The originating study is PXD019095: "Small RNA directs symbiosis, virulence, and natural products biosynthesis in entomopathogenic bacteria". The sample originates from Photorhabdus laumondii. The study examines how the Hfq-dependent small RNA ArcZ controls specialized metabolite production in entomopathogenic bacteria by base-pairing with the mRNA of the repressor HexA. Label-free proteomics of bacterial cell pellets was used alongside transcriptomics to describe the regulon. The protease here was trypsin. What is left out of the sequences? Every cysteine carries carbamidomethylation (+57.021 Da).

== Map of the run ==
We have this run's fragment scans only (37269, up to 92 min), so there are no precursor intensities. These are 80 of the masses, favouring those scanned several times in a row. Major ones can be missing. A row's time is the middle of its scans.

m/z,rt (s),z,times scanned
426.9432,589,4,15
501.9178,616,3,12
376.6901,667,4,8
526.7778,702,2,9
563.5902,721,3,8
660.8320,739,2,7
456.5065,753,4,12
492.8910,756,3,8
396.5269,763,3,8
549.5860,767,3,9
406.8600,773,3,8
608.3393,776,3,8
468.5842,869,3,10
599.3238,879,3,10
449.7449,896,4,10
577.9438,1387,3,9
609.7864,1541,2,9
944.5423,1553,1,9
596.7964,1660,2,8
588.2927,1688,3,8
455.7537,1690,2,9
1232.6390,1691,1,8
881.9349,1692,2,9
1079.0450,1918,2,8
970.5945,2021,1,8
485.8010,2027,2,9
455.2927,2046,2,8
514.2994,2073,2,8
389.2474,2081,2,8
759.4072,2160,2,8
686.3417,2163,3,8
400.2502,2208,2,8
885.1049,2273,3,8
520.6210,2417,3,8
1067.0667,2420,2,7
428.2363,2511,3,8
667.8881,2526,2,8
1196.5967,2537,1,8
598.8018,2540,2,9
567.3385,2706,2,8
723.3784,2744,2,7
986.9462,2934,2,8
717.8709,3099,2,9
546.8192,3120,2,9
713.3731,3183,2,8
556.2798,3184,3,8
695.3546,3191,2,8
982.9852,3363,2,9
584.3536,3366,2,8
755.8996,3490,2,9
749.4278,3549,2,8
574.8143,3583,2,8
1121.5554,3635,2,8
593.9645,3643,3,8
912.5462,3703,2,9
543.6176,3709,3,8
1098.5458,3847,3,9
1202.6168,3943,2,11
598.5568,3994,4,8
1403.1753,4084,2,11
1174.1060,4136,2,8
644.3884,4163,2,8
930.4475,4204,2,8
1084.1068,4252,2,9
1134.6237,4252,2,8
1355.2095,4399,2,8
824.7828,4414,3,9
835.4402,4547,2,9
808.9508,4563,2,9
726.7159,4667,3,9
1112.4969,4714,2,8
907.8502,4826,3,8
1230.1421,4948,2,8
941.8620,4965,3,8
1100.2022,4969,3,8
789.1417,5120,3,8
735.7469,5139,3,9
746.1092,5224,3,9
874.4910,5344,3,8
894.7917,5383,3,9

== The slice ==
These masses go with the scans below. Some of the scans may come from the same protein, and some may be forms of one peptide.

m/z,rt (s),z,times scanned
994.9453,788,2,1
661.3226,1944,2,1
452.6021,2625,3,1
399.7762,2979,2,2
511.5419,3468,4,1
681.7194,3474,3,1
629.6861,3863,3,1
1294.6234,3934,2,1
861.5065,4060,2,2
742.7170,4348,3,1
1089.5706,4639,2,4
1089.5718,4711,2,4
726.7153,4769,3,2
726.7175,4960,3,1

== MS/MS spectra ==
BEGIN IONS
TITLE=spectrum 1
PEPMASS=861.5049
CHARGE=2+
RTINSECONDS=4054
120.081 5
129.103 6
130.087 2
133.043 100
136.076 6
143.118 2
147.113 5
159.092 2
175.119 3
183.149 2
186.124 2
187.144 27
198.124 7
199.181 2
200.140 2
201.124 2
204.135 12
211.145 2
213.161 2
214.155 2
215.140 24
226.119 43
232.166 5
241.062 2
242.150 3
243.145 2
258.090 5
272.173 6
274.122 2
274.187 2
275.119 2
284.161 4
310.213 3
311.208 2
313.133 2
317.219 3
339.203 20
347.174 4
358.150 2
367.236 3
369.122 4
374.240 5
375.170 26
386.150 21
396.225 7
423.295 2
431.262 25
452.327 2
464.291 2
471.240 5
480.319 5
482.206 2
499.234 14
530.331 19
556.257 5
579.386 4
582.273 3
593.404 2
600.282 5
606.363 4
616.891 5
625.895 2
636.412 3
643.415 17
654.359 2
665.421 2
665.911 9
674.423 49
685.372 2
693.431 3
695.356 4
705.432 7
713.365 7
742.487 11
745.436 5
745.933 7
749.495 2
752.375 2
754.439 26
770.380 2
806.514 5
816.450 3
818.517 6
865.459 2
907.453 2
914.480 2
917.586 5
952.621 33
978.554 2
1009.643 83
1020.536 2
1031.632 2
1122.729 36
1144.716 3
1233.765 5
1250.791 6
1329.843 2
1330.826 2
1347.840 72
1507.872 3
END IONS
Call: TLCPQLGPIVIVGGLGK
Est. probability: 99%
From: T-protein (tyrA, A0A6L9JUD2)
Ions assigned: [(129.103, "y1-H2O"), (130.087, "y1-NH3"), (133.043, "immonium C(cam)"), (147.113, "y1"), (183.149, "int PI-CO"), (186.124, "y2-H2O"), (187.144, "a2"), (198.124, "int PQ-CO"), (204.135, "y2"), (211.145, "int PI"), (213.161, "int IV"), (214.155, "int QL-CO"), (215.140, "b2"), (226.119, "int PQ"), (242.150, "int QL"), (258.090, "int CP"), (274.122, "int LC"), (310.213, "int PIV"), (317.219, "y3"), (339.203, "int PQL"), (347.174, "a3"), (367.236, "int GPIV"), (374.240, "y4"), (375.170, "b3"), (386.150, "int CPQ"), (396.225, "int PQLG"), (423.295, "int PIVI"), (431.262, "y5"), (499.234, "int LCPQ"), (530.331, "y6"), (579.386, "int PIVIVG"), (582.273, "b5-H2O"), (600.282, "b5"), (606.363, "int PQLGPI"), (625.895, "y13 2+"), (643.415, "y7"), (665.911, "y14-NH3 2+"), (674.423, "y14 2+"), (685.372, "a6"), (695.356, "b6-H2O"), (713.365, "b6"), (742.487, "y8"), (745.933, "y15-NH3 2+"), (752.375, "b7-H2O"), (754.439, "y15 2+"), (952.621, "y10"), (1009.643, "y11"), (1122.729, "y12"), (1233.765, "y13-NH3"), (1250.791, "y13"), (1347.840, "y14"), (1507.872, "y15")]

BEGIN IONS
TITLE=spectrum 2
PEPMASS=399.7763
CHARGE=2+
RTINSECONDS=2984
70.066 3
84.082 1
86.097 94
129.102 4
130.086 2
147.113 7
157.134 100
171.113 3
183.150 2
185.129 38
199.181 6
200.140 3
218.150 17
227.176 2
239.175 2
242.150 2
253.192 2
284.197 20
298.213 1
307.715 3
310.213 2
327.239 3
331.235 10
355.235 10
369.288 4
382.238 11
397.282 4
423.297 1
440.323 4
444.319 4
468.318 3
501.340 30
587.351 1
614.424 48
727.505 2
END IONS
Call: ALLGLLAK
Est. probability: 99%
From: T-protein (tyrA, A0A6L9JUD2)
Ions assigned: [(84.082, "immonium K-NH3"), (86.097, "immonium L/I"), (129.102, "y1-H2O"), (130.086, "y1-NH3"), (147.113, "y1"), (157.134, "a2"), (171.113, "int LG"), (185.129, "b2"), (199.181, "int LL-CO"), (200.140, "y2-H2O"), (218.150, "y2"), (227.176, "int LL"), (284.197, "int LLG"), (298.213, "b3"), (307.715, "y6 2+"), (327.239, "a4"), (331.235, "y3"), (355.235, "b4"), (397.282, "int LLGL"), (440.323, "a5"), (444.319, "y4"), (468.318, "b5"), (501.340, "y5"), (614.424, "y6"), (727.505, "y7")]

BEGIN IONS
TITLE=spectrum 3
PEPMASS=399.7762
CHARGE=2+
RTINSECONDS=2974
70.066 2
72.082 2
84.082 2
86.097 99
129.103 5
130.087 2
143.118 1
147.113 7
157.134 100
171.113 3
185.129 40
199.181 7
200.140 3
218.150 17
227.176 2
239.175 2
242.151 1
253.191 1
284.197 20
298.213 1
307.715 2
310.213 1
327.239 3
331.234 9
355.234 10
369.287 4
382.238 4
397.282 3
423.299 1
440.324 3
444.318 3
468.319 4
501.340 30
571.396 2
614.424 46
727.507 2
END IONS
Same precursor as scan 2 and at about the same time. Recurring here: scan 2's y1, y2, y3, y4, y5, y6, y6 2+ and y7.
Call: ALLGLLAK
Est. probability: 99%
From: T-protein (tyrA, A0A6L9JUD2)
Ions assigned: [(84.082, "immonium K-NH3"), (86.097, "immonium L/I"), (129.103, "y1-H2O"), (130.087, "y1-NH3"), (143.118, "int LG-CO"), (147.113, "y1"), (157.134, "a2"), (171.113, "int LG"), (185.129, "b2"), (199.181, "int LL-CO"), (200.140, "y2-H2O"), (218.150, "y2"), (227.176, "int LL"), (284.197, "int LLG"), (298.213, "b3"), (307.715, "y6 2+"), (327.239, "a4"), (331.234, "y3"), (355.234, "b4"), (397.282, "int LLGL"), (440.324, "a5"), (444.318, "y4"), (468.319, "b5"), (501.340, "y5"), (614.424, "y6"), (727.507, "y7")]

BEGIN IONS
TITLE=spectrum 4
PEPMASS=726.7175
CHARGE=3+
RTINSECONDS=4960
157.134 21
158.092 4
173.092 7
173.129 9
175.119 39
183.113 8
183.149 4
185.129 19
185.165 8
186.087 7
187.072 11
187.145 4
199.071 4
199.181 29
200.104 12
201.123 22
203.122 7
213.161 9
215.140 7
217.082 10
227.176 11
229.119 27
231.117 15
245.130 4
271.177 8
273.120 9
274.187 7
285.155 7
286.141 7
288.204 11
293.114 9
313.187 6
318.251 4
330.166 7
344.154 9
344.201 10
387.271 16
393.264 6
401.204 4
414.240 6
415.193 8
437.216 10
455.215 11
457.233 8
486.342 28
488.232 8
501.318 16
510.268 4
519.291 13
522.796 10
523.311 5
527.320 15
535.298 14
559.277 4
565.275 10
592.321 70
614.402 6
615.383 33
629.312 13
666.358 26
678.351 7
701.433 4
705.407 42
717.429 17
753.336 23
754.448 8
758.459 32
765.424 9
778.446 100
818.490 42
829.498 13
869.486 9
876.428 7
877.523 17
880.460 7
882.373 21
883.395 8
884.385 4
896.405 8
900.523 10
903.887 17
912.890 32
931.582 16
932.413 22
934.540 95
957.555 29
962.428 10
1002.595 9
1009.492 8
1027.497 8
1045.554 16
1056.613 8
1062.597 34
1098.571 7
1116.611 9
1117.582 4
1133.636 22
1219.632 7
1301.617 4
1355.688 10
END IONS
Call: LDLDTASSELAQGVYEVVLR
Est. probability: 99%
From: Protein-export protein SecB (secB, Q7MY53)
Ions assigned: [(158.092, "y1-NH3"), (175.119, "y1"), (201.123, "a2"), (229.119, "b2"), (271.177, "y2-NH3"), (285.155, "int QGV"), (288.204, "y2"), (313.187, "int LAQ"), (330.166, "int LDT"), (387.271, "y3"), (401.204, "int LDTA"), (457.233, "b4"), (486.342, "y4"), (522.796, "y9-H2O 2+"), (615.383, "y5"), (629.312, "b6"), (778.446, "y6"), (877.523, "y7"), (932.413, "b9"), (934.540, "y8"), (1027.497, "b10-H2O"), (1045.554, "y9-NH3"), (1062.597, "y9"), (1116.611, "y10-NH3"), (1133.636, "y10"), (1301.617, "b13")]

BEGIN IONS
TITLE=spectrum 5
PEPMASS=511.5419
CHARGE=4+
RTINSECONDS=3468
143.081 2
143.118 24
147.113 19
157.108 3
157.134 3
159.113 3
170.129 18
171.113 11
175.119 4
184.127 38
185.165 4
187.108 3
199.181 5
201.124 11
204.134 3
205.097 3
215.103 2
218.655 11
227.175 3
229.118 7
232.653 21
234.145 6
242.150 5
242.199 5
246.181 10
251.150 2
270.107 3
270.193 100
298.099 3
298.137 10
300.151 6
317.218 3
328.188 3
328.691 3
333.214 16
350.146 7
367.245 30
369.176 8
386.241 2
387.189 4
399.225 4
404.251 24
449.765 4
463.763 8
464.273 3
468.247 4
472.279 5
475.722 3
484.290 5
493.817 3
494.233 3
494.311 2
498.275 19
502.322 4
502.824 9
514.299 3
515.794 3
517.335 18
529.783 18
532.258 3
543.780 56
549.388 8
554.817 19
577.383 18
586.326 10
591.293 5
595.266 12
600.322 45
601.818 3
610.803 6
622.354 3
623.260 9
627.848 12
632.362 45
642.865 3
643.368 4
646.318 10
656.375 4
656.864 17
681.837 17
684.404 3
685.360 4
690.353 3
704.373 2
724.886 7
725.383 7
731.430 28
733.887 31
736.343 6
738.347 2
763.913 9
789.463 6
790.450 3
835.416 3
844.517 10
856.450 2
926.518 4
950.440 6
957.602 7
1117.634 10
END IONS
Call: RLPPLPDHCILVDLASVK
Est. probability: 99%
From: T-protein (tyrA, A0A6L9JUD2)
Ions assigned: [(147.113, "y1"), (159.113, "int SV-CO"), (175.119, "b3-H2O 2+"), (184.127, "b3 2+"), (187.108, "int SV"), (199.181, "int IL-CO"), (201.124, "int DL-CO"), (215.103, "int VD"), (227.175, "int IL"), (229.118, "int DL"), (232.653, "b4 2+"), (242.199, "a2"), (246.181, "y2"), (270.107, "int HC-CO"), (270.193, "b2"), (298.099, "int HC"), (300.151, "int DLA"), (328.188, "int LVD"), (333.214, "y3"), (350.146, "int PDH"), (367.245, "b3"), (386.241, "y4-H2O"), (387.189, "int DLAS"), (399.225, "int VDLA"), (404.251, "y4"), (463.763, "b8 2+"), (464.273, "b8 2+ isotope"), (517.335, "y5"), (543.780, "b9 2+"), (549.388, "a5"), (577.383, "b5"), (600.322, "b10 2+"), (623.260, "int PDHCI"), (627.848, "y11 2+"), (632.362, "y6"), (656.864, "b11 2+"), (685.360, "y12 2+"), (724.886, "y13-H2O 2+"), (725.383, "y13-H2O 2+ isotope"), (731.430, "y7"), (733.887, "y13 2+"), (736.343, "int PDHCIL"), (763.913, "b13 2+"), (789.463, "b7"), (844.517, "y8"), (926.518, "b8"), (957.602, "y9"), (1117.634, "y10")]

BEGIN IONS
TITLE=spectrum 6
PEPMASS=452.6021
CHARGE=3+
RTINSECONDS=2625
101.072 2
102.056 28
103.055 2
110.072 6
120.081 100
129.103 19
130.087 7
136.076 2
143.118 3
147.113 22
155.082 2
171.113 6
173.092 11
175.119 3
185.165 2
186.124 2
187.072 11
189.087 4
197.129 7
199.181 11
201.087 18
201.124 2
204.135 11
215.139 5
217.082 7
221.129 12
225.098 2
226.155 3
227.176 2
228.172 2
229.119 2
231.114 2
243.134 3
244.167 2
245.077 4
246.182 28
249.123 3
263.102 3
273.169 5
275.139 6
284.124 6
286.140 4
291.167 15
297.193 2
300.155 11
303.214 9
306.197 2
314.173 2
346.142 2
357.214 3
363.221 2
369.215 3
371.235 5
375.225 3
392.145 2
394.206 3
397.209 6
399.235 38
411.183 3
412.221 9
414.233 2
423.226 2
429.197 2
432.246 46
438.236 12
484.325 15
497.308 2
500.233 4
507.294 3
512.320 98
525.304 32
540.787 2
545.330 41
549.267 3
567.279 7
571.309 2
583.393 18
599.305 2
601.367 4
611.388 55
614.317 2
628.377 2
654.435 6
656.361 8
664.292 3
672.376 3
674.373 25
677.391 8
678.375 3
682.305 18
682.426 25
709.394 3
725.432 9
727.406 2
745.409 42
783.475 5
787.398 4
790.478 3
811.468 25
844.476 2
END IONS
Call: RLELVAEIGEVK
Est. probability: 99%
From: T-protein (tyrA, A0A6L9JUD2)
Ions assigned: [(102.056, "immonium E"), (129.103, "y1-H2O"), (130.087, "y1-NH3"), (143.118, "int VA-CO"), (147.113, "y1"), (171.113, "int VA"), (173.092, "int AE-CO"), (187.072, "int GE"), (201.087, "int AE"), (201.124, "int EV-CO"), (215.139, "int LE-CO"), (228.172, "y2-H2O"), (229.119, "int EV"), (243.134, "int LE"), (246.182, "y2"), (273.169, "y5 2+"), (286.140, "int GEV"), (297.193, "b5-H2O 2+"), (300.155, "int VAE"), (306.197, "b5 2+"), (314.173, "int AEI"), (357.214, "y3-H2O"), (375.225, "y3"), (399.235, "b3"), (414.233, "y4-H2O"), (429.197, "int EIGE"), (432.246, "y4"), (484.325, "a4"), (512.320, "b4"), (545.330, "y5"), (583.393, "a5"), (611.388, "b5"), (654.435, "a6"), (656.361, "y6-H2O"), (674.373, "y6"), (682.426, "b6"), (727.406, "y7-H2O"), (745.409, "y7"), (783.475, "a7"), (811.468, "b7"), (844.476, "y8")]
Probable second peptide in the scan: KPADLFDEFSGK (3+), giving y2 204.135, b2 226.155, y3 291.167, b4 412.221, y4 438.236, b5 525.304, y5 567.279, b6 672.376, y6 682.305, b7 787.398

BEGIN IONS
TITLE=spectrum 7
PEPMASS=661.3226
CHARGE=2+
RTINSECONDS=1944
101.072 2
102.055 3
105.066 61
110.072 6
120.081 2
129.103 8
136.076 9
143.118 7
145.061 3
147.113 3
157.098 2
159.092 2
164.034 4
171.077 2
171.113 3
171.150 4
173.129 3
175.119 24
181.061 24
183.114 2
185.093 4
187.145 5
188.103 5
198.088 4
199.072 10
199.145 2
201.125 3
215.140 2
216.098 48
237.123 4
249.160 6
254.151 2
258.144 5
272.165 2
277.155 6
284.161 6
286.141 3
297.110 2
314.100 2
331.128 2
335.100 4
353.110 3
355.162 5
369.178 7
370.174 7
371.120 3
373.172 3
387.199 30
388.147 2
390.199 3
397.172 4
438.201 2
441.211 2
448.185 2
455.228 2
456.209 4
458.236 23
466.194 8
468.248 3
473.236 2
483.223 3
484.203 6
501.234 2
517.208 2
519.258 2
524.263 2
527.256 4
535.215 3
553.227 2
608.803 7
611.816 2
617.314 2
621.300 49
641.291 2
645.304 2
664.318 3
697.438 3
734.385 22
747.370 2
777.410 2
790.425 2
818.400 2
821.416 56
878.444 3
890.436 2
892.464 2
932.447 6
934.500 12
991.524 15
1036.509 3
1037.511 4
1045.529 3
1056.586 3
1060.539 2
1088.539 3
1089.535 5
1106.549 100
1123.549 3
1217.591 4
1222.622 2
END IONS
Call: SQN[Deamidated]GLSIYAPDR
Est. probability: 99%
From: T-protein (tyrA, A0A6L9JUD2)
Ions assigned: [(101.072, "immonium Q"), (136.076, "immonium Y"), (143.118, "int GL-CO"), (171.113, "int GL"), (173.129, "int LS-CO"), (175.119, "y1"), (183.114, "int LS-H2O"), (188.103, "a2"), (198.088, "b2-H2O"), (199.072, "b2-NH3"), (201.125, "int LS"), (216.098, "b2"), (249.160, "int IY-CO"), (258.144, "int GLS"), (277.155, "int IY"), (286.141, "int N[Deamidated]GL"), (314.100, "b3-NH3"), (331.128, "b3"), (370.174, "y3-NH3"), (371.120, "b4-NH3"), (373.172, "int N[Deamidated]GLS"), (387.199, "y3"), (388.147, "b4"), (441.211, "y4-NH3"), (458.236, "y4"), (473.236, "a5"), (483.223, "b5-H2O"), (484.203, "b5-NH3"), (501.234, "b5"), (608.803, "y11-H2O 2+"), (621.300, "y5"), (734.385, "y6"), (821.416, "y7"), (934.500, "y8"), (991.524, "y9"), (1088.539, "y10-H2O"), (1106.549, "y10"), (1217.591, "y11-NH3")]

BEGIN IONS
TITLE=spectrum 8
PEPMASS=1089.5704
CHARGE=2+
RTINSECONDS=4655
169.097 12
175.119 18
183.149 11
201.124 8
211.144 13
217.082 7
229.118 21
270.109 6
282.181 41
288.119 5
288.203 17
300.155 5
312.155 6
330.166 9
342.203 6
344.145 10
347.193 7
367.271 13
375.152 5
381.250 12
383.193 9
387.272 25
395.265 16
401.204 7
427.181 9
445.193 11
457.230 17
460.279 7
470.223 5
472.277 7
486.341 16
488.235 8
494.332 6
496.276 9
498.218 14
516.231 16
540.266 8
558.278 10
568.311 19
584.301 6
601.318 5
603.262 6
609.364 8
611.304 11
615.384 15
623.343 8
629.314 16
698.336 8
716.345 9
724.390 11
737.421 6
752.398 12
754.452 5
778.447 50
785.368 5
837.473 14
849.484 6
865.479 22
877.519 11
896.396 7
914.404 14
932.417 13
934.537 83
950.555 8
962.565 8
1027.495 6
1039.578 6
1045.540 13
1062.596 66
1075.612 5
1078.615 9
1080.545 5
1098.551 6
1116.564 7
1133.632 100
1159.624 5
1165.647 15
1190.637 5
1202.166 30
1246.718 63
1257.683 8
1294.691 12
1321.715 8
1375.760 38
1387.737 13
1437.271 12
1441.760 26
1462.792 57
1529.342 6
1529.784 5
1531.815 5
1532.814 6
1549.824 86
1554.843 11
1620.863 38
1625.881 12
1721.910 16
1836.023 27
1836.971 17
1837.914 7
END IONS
The same neutral mass as scan 4, in a different charge state, but 5 min earlier. Recurring here: that scan's y3, y4, y5, y6, y7, y8, y9 and y10.
Call: LDLDTASSELAQGVYEVVLR
Est. probability: 99%
From: Protein-export protein SecB (secB, Q7MY53)
Ions assigned: [(175.119, "y1"), (201.124, "a2"), (217.082, "int DT"), (229.118, "b2"), (270.109, "int DTA-H2O"), (288.119, "int DTA"), (288.203, "y2"), (312.155, "int LDT-H2O"), (330.166, "int LDT"), (342.203, "b3"), (344.145, "int DLD"), (375.152, "int DTAS"), (387.272, "y3"), (401.204, "int LDTA"), (445.193, "int DLDT"), (457.230, "b4"), (486.341, "y4"), (540.266, "b5-H2O"), (558.278, "b5"), (601.318, "a6"), (611.304, "b6-H2O"), (615.384, "y5"), (629.314, "b6"), (698.336, "b7-H2O"), (716.345, "b7"), (778.447, "y6"), (785.368, "b8-H2O"), (877.519, "y7"), (914.404, "b9-H2O"), (932.417, "b9"), (934.537, "y8"), (1027.495, "b10-H2O"), (1062.596, "y9"), (1133.632, "y10"), (1246.718, "y11"), (1375.760, "y12"), (1462.792, "y13"), (1531.815, "y14-H2O"), (1532.814, "y14-H2O isotope"), (1549.824, "y14"), (1620.863, "y15"), (1721.910, "y16")]
Probable second peptide in the scan: IPAIVDQQPIDGGKPIAIFESGAILTYLAEK (3+), giving b2 211.144, b3 282.181, y3 347.193, b4 395.265, y4 460.279, b5 494.332, b6 609.364, y5 623.343, y6 724.390, b7 737.421, y7 837.473, b8 865.479, y8 950.555, b10 1075.612, y10 1078.615, y11 1165.647, b11 1190.637, y12 1294.691, y13 1441.760, y14 1554.843, y15 1625.881, y17 1836.023

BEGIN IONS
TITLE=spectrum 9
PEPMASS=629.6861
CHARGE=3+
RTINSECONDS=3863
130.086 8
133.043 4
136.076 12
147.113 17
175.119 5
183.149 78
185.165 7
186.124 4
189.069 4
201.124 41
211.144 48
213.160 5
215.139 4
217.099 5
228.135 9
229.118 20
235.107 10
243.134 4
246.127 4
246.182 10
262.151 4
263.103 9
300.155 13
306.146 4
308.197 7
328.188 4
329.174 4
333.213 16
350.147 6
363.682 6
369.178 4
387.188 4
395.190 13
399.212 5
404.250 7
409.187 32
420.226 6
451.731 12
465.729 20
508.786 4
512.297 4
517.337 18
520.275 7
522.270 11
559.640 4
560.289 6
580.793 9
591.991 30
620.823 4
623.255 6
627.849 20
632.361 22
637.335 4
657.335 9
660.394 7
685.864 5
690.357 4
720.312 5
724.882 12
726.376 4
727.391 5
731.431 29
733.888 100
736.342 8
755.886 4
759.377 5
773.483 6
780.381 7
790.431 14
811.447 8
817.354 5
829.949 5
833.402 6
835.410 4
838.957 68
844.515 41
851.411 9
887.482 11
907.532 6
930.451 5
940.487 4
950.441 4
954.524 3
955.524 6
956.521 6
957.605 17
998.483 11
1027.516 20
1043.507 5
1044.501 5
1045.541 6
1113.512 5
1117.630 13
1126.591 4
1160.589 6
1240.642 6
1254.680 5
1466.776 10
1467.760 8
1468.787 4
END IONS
Compared with scan 5, the neutral mass is about 156.10 Da lighter. The peaks in common include scan 5's y5, y6, y7, y8, y9, y10, y11 2+ and y13 2+. Shifted by that mass, divided by the ion's charge: scan 5's b3 to 211.144 (b2 here), b9 2+ to 465.729 (b8 2+ here), b10 2+ to 522.270 (b9 2+ here), b13 2+ to 685.864 (b12 2+ here).
Call: LPPLPDHCILVDLASVK
Est. probability: 99%
From: T-protein (tyrA, A0A6L9JUD2)
Ions assigned: [(130.086, "y1-NH3"), (133.043, "immonium C(cam)"), (147.113, "y1"), (183.149, "a2"), (185.165, "int LV-CO"), (201.124, "int DL-CO"), (211.144, "b2"), (213.160, "int LV"), (229.118, "int DL"), (246.182, "y2"), (300.155, "int DLA"), (308.197, "b3"), (328.188, "int LVD"), (333.213, "y3"), (350.147, "int PDH"), (387.188, "int DLAS"), (404.250, "y4"), (465.729, "b8 2+"), (517.337, "y5"), (520.275, "int PPLPD"), (522.270, "b9 2+"), (559.640, "y15 3+"), (560.289, "int PLPDH"), (591.991, "y16 3+"), (623.255, "int PDHCI"), (627.849, "y11 2+"), (632.361, "y6"), (657.335, "int PPLPDH"), (685.864, "b12 2+"), (720.312, "int PLPDHC"), (724.882, "y13-H2O 2+"), (731.431, "y7"), (733.888, "y13 2+"), (736.342, "int PDHCIL"), (790.431, "y14 2+"), (829.949, "y15-H2O 2+"), (838.957, "y15 2+"), (844.515, "y8"), (887.482, "y16 2+"), (930.451, "b8"), (957.605, "y9"), (1117.630, "y10"), (1254.680, "y11"), (1466.776, "y13"), (1467.760, "y13 isotope"), (1468.787, "y13 2nd isotope")]

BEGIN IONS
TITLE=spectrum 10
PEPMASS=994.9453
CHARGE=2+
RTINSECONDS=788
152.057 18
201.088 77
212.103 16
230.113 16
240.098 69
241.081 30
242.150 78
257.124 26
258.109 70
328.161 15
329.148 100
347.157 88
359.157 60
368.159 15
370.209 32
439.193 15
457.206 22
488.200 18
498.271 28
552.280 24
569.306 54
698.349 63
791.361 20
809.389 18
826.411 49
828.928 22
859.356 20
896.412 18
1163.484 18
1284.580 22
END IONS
Call: LQQQAEQSQGGEQTEQEA
Est. probability: 90%
From: Protein-export protein SecB (secB, Q7MY53)
Ions assigned: [(201.088, "y2-H2O"), (212.103, "int QT-H2O"), (230.113, "int QT"), (240.098, "int EQ-H2O"), (242.150, "b2"), (257.124, "int QQ"), (258.109, "int EQ"), (328.161, "int QQA"), (329.148, "y3-H2O"), (347.157, "y3"), (359.157, "int EQT"), (370.209, "b3"), (457.206, "int QQAE"), (488.200, "int EQTE"), (498.271, "b4"), (552.280, "b5-NH3"), (569.306, "b5"), (698.349, "b6"), (809.389, "b7-NH3"), (826.411, "b7"), (896.412, "b8-NH3"), (1163.484, "y11"), (1284.580, "b12")]

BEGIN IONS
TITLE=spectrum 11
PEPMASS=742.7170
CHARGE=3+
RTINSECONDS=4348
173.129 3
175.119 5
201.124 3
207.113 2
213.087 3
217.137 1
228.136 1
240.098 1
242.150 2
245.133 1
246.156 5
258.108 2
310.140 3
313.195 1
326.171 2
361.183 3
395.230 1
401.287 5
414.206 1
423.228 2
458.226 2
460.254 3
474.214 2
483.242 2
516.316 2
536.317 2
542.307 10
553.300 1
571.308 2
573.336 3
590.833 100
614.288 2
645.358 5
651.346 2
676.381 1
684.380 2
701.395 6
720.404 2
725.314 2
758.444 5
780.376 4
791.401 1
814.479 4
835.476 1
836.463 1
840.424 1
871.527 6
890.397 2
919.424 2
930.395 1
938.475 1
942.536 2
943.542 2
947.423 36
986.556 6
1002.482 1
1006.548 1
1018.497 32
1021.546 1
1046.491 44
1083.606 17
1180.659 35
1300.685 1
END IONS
Call: RQEAEEFGVPPDLIEDILR
Est. probability: 99%
From: T-protein (tyrA, A0A6L9JUD2)
Ions assigned: [(175.119, "y1"), (213.087, "int PD"), (240.098, "int QE-H2O"), (258.108, "int QE"), (310.140, "int PPD"), (326.171, "int PDL"), (401.287, "y3"), (414.206, "b3"), (423.228, "int PPDL"), (474.214, "b8 2+"), (516.316, "y4"), (536.317, "int PPDLI"), (542.307, "y9 2+"), (590.833, "y10 2+"), (614.288, "b5"), (645.358, "y5"), (758.444, "y6"), (791.401, "b14 2+"), (871.527, "y7"), (890.397, "b7"), (919.424, "a8"), (930.395, "b8-NH3"), (947.423, "b8"), (986.556, "y8"), (1018.497, "a9"), (1046.491, "b9"), (1083.606, "y9"), (1180.659, "y10")]
Probable second peptide in the scan: SLEQILGALNDQQIQIVDAR (3+), giving b2 201.124, y2 246.156, y3 361.183, b4 458.226, y4 460.254, b5 571.308, y5 573.336, y6 701.395, y7 814.479, y8 942.536

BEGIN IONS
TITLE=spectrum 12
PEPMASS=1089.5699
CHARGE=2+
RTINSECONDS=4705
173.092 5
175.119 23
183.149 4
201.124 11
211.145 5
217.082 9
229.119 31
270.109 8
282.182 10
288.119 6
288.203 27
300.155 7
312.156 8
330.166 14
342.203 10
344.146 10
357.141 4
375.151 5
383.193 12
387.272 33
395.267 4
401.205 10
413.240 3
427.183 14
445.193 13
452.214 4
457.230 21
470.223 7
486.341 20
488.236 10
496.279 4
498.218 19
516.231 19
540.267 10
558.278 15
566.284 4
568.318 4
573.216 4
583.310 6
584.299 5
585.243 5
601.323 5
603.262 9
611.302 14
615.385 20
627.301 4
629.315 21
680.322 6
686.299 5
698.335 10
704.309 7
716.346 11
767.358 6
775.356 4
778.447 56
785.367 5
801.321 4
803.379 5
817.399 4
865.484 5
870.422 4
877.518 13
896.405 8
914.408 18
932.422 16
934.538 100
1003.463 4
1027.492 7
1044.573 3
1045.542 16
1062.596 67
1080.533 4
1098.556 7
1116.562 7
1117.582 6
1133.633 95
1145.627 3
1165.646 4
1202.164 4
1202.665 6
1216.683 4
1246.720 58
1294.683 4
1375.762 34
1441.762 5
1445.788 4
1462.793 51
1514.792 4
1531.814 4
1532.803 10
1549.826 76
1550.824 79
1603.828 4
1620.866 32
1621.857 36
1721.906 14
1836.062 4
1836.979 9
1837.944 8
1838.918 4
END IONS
Same precursor as scan 8. Shared peaks include scan 8's y9, y10, y11, y12, y13, y14, y15 and y16.
Call: LDLDTASSELAQGVYEVVLR
Est. probability: 99%
From: Protein-export protein SecB (secB, Q7MY53)
Ions assigned: [(173.092, "int TA"), (175.119, "y1"), (201.124, "a2"), (217.082, "int DT"), (229.119, "b2"), (270.109, "int DTA-H2O"), (288.119, "int DTA"), (288.203, "y2"), (312.156, "int LDT-H2O"), (330.166, "int LDT"), (342.203, "b3"), (344.146, "int DLD"), (375.151, "int DTAS"), (387.272, "y3"), (401.205, "int LDTA"), (445.193, "int DLDT"), (457.230, "b4"), (486.341, "y4"), (540.267, "b5-H2O"), (558.278, "b5"), (601.323, "a6"), (611.302, "b6-H2O"), (615.385, "y5"), (629.315, "b6"), (698.335, "b7-H2O"), (716.346, "b7"), (778.447, "y6"), (785.367, "b8-H2O"), (803.379, "b8"), (877.518, "y7"), (914.408, "b9-H2O"), (932.422, "b9"), (934.538, "y8"), (1027.492, "b10-H2O"), (1062.596, "y9"), (1133.633, "y10"), (1246.720, "y11"), (1375.762, "y12"), (1462.793, "y13"), (1531.814, "y14-H2O"), (1532.803, "y14-NH3"), (1549.826, "y14"), (1550.824, "y14 isotope"), (1603.828, "y15-NH3"), (1620.866, "y15"), (1621.857, "y15 isotope"), (1721.906, "y16")]
Probable second peptide in the scan: IPAIVDQQPIDGGKPIAIFESGAILTYLAEK (3+), giving b2 211.145, b3 282.182, b4 395.267, b8 865.484, y11 1165.646, y12 1294.683, y13 1441.762

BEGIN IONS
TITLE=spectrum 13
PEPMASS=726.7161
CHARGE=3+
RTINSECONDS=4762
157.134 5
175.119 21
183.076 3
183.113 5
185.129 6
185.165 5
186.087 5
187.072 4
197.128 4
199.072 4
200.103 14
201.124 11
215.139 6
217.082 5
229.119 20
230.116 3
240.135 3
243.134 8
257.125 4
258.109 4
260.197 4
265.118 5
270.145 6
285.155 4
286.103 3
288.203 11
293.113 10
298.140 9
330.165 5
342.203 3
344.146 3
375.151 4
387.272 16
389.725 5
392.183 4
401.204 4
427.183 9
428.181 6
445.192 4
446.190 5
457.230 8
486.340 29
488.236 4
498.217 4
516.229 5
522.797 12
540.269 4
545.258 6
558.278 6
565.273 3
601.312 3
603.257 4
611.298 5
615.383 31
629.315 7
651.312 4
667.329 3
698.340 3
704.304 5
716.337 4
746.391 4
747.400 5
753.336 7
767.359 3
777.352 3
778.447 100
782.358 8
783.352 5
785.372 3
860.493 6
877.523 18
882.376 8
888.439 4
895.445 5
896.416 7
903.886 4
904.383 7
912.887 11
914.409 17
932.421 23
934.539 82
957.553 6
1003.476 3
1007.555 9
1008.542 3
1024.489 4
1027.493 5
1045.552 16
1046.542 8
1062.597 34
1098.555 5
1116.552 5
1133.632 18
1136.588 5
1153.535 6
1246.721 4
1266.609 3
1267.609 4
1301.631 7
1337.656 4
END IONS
Same neutral mass as scan 8, in a different charge state, but 2 min later. The peaks in common include that scan's y4, y5, y6, y7, y8, y9, y10 and y11.
Call: LDLDTASSELAQGVYEVVLR
Est. probability: 99%
From: Protein-export protein SecB (secB, Q7MY53)
Ions assigned: [(157.134, "int LA-CO"), (175.119, "y1"), (185.129, "int LA"), (186.087, "int QG"), (199.072, "int DT-H2O"), (200.103, "int AQ"), (201.124, "a2"), (215.139, "int EL-CO"), (217.082, "int DT"), (229.119, "b2"), (243.134, "int EL"), (257.125, "int AQG"), (265.118, "int YE-CO"), (285.155, "int QGV"), (288.203, "y2"), (293.113, "int YE"), (330.165, "int LDT"), (342.203, "b3"), (344.146, "int DLD"), (375.151, "int DTAS"), (387.272, "y3"), (389.725, "y6 2+"), (392.183, "int VYE"), (401.204, "int LDTA"), (445.192, "int DLDT"), (457.230, "b4"), (486.340, "y4"), (522.797, "y9-H2O 2+"), (540.269, "b5-H2O"), (558.278, "b5"), (601.312, "a6"), (611.298, "b6-H2O"), (615.383, "y5"), (629.315, "b6"), (698.340, "b7-H2O"), (778.447, "y6"), (785.372, "b8-H2O"), (860.493, "y7-NH3"), (877.523, "y7"), (914.409, "b9-H2O"), (932.421, "b9"), (934.539, "y8"), (1027.493, "b10-H2O"), (1062.597, "y9"), (1116.552, "b11"), (1133.632, "y10"), (1246.721, "y11"), (1301.631, "b13")]

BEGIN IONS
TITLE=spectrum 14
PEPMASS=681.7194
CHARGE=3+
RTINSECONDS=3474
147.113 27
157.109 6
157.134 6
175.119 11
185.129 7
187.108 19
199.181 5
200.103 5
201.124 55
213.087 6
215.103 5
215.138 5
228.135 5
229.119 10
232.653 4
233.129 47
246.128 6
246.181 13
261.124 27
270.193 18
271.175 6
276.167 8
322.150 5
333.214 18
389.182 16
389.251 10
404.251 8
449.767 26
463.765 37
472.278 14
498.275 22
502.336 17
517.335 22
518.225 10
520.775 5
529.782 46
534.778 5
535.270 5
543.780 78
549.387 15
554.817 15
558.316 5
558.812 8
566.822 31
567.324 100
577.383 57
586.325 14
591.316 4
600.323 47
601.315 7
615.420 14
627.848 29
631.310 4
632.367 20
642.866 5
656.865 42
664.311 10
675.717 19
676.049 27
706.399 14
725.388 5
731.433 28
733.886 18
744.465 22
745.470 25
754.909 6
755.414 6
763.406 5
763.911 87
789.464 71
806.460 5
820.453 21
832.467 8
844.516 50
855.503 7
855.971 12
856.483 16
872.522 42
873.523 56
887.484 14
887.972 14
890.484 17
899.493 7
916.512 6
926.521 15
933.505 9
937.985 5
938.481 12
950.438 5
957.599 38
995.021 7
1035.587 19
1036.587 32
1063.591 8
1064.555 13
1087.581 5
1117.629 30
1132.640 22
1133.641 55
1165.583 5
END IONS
Same neutral mass as scan 5, at another charge and at about the same time. Recurring here: that scan's y5, y6, y7, y8, y9, y10, y11 2+ and y13 2+.
Call: RLPPLPDHCILVDLASVK
Est. probability: 99%
From: T-protein (tyrA, A0A6L9JUD2)
Ions assigned: [(147.113, "y1"), (157.134, "int LA-CO"), (175.119, "b3-H2O 2+"), (185.129, "int LA"), (187.108, "int SV"), (213.087, "int PD"), (215.103, "int VD"), (232.653, "b4 2+"), (246.181, "y2"), (270.193, "b2"), (333.214, "y3"), (404.251, "y4"), (463.765, "b8 2+"), (517.335, "y5"), (534.778, "b9-H2O 2+"), (535.270, "b9-NH3 2+"), (543.780, "b9 2+"), (549.387, "a5"), (577.383, "b5"), (591.316, "b10-H2O 2+"), (600.323, "b10 2+"), (627.848, "y11 2+"), (632.367, "y6"), (656.865, "b11 2+"), (675.717, "p-H2O 3+"), (676.049, "p-NH3 3+"), (706.399, "b12 2+"), (731.433, "y7"), (733.886, "y13 2+"), (754.909, "b13-H2O 2+"), (755.414, "b13-H2O 2+ isotope"), (763.911, "b13 2+"), (789.464, "b7"), (820.453, "b14 2+"), (844.516, "y8"), (855.971, "b15 2+"), (856.483, "b15 2+ isotope"), (887.484, "y16 2+"), (887.972, "y16 2+ isotope"), (890.484, "b16-H2O 2+"), (899.493, "b16 2+"), (926.521, "b8"), (957.599, "y9"), (1117.629, "y10")]
Probable second peptide in the scan: DIPYQEILLTR (2+), giving b2 229.119, y2 276.167, y3 389.251, y4 502.336, y5 615.420, y6 744.465, y7 872.522, y8 1035.587, y9 1132.640

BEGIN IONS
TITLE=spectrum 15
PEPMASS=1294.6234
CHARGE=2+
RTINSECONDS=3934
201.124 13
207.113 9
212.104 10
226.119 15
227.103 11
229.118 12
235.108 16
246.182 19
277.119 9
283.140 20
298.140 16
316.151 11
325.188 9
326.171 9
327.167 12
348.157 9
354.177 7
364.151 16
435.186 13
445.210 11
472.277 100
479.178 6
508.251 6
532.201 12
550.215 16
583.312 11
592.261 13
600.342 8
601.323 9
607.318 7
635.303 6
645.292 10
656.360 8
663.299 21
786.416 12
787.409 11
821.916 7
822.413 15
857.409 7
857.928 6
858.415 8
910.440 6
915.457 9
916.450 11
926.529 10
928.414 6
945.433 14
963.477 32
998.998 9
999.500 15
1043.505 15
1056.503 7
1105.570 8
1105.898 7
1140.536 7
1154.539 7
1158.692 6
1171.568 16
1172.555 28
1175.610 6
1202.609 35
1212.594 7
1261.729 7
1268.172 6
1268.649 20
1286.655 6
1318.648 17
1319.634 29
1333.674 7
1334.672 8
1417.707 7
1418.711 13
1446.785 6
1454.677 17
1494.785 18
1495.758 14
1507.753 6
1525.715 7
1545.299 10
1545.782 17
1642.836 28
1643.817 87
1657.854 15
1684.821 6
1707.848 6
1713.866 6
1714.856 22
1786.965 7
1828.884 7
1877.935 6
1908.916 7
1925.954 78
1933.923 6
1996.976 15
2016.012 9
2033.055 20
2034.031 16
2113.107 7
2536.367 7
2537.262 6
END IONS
Call: DISFEAPNAPQVFQ[Deamidated]QEWQPEVK
Est. probability: 45%
Other candidates: DISFEAPNAPQ[Deamidated]VFQQEWQPEVK (prob. 30%)
From: Protein-export protein SecB (secB, Q7MY53), if the peptide is right
Ions assigned, assuming the first: [(201.124, "a2"), (207.113, "int SF-CO"), (212.104, "int PN"), (226.119, "int PQ"), (227.103, "int PE"), (229.118, "b2"), (235.108, "int SF"), (246.182, "y2"), (277.119, "int FE"), (283.140, "int APN"), (298.140, "b3-H2O"), (316.151, "b3"), (325.188, "int PQV"), (326.171, "int PEV"), (348.157, "int FEA"), (354.177, "int APNA"), (364.151, "int SFE"), (435.186, "int SFEA"), (445.210, "b4-H2O"), (472.277, "y4"), (508.251, "int PNAPQ"), (583.312, "y5-NH3"), (592.261, "b5"), (600.342, "y5"), (607.318, "int PNAPQV"), (635.303, "a6"), (645.292, "b6-H2O"), (663.299, "b6"), (786.416, "y6"), (787.409, "y6 isotope"), (822.413, "y13 2+"), (857.928, "y14 2+"), (915.457, "y7"), (928.414, "b9-NH3"), (945.433, "b9"), (963.477, "y16 2+"), (998.998, "y17 2+"), (999.500, "y17 2+ isotope"), (1043.505, "y8"), (1154.539, "y9-H2O"), (1171.568, "y20-H2O 2+"), (1172.555, "y9"), (1319.634, "y10"), (1418.711, "y11"), (1643.817, "y13"), (1714.856, "y14"), (1828.884, "y15"), (1908.916, "y16-NH3"), (1925.954, "y16"), (1996.976, "y17")]

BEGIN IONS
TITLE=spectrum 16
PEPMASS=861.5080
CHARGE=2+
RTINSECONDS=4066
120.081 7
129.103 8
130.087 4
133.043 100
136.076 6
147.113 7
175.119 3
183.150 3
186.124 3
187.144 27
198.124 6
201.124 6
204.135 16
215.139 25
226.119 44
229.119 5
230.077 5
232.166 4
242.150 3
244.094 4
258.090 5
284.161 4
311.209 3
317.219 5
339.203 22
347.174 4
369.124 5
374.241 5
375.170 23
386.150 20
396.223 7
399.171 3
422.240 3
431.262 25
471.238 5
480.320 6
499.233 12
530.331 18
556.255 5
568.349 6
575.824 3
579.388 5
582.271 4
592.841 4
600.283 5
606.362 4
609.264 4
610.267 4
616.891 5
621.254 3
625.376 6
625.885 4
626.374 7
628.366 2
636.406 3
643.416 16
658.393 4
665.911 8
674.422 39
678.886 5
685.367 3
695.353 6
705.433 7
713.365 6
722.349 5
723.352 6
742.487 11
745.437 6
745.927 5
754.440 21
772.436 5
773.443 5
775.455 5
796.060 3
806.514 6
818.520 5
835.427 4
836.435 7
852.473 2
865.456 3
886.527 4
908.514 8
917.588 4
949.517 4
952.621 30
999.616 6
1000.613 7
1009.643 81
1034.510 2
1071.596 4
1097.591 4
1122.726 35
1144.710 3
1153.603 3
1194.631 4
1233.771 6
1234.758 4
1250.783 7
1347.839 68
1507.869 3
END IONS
Same precursor as scan 1 and at about the same time. Recurring here: that scan's y10, y11, y12, y13, y14, y14 2+, y15 and y15 2+.
Call: TLCPQLGPIVIVGGLGK
Est. probability: 99%
From: T-protein (tyrA, A0A6L9JUD2)
Ions assigned: [(129.103, "y1-H2O"), (130.087, "y1-NH3"), (133.043, "immonium C(cam)"), (147.113, "y1"), (186.124, "y2-H2O"), (187.144, "a2"), (198.124, "int PQ-CO"), (204.135, "y2"), (215.139, "b2"), (226.119, "int PQ"), (242.150, "int QL"), (258.090, "int CP"), (317.219, "y3"), (339.203, "int PQL"), (347.174, "a3"), (374.241, "y4"), (375.170, "b3"), (386.150, "int CPQ"), (396.223, "int PQLG"), (431.262, "y5"), (499.233, "int LCPQ"), (530.331, "y6"), (579.388, "int PIVIVG"), (582.271, "b5-H2O"), (600.283, "b5"), (606.362, "int PQLGPI"), (643.416, "y7"), (665.911, "y14-NH3 2+"), (674.422, "y14 2+"), (685.367, "a6"), (695.353, "b6-H2O"), (713.365, "b6"), (742.487, "y8"), (745.927, "y15-NH3 2+"), (754.440, "y15 2+"), (952.621, "y10"), (1009.643, "y11"), (1122.726, "y12"), (1250.783, "y13"), (1347.839, "y14"), (1507.869, "y15")]

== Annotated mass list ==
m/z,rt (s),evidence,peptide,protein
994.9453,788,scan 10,LQQQAEQSQGGEQTEQEA,secB
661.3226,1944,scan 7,SQN[Deamidated]GLSIYAPDR,tyrA
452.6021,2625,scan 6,RLELVAEIGEVK,tyrA
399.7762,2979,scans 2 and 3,ALLGLLAK,tyrA
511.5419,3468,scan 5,RLPPLPDHCILVDLASVK,tyrA
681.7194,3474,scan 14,RLPPLPDHCILVDLASVK,tyrA
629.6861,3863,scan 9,LPPLPDHCILVDLASVK,tyrA
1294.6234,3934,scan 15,DISFEAPNAPQVFQ[Deamidated]QEWQPEVK (only a guess),"secB, if the peptide is right"
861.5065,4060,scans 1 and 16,TLCPQLGPIVIVGGLGK,tyrA
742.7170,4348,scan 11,RQEAEEFGVPPDLIEDILR,tyrA
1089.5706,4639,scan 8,LDLDTASSELAQGVYEVVLR,secB
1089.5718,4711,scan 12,LDLDTASSELAQGVYEVVLR,secB
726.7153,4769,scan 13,LDLDTASSELAQGVYEVVLR,secB
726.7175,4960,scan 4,LDLDTASSELAQGVYEVVLR,secB

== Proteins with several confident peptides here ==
- Scans 1, 2, 3, 5, 6, 7, 9, 11, 14 and 16: 7 peptides of T-protein (tyrA, A0A6L9JUD2). These scans cover residues 18-49, 58-76, 93-109 and 161-178 of its 373 residues.
- Scans 4, 8, 10, 12 and 13: 2 peptides of Protein-export protein SecB (secB, Q7MY53). These scans cover residues 42-61 and 141-158 of its 158 residues. Scan 15 may belong here too.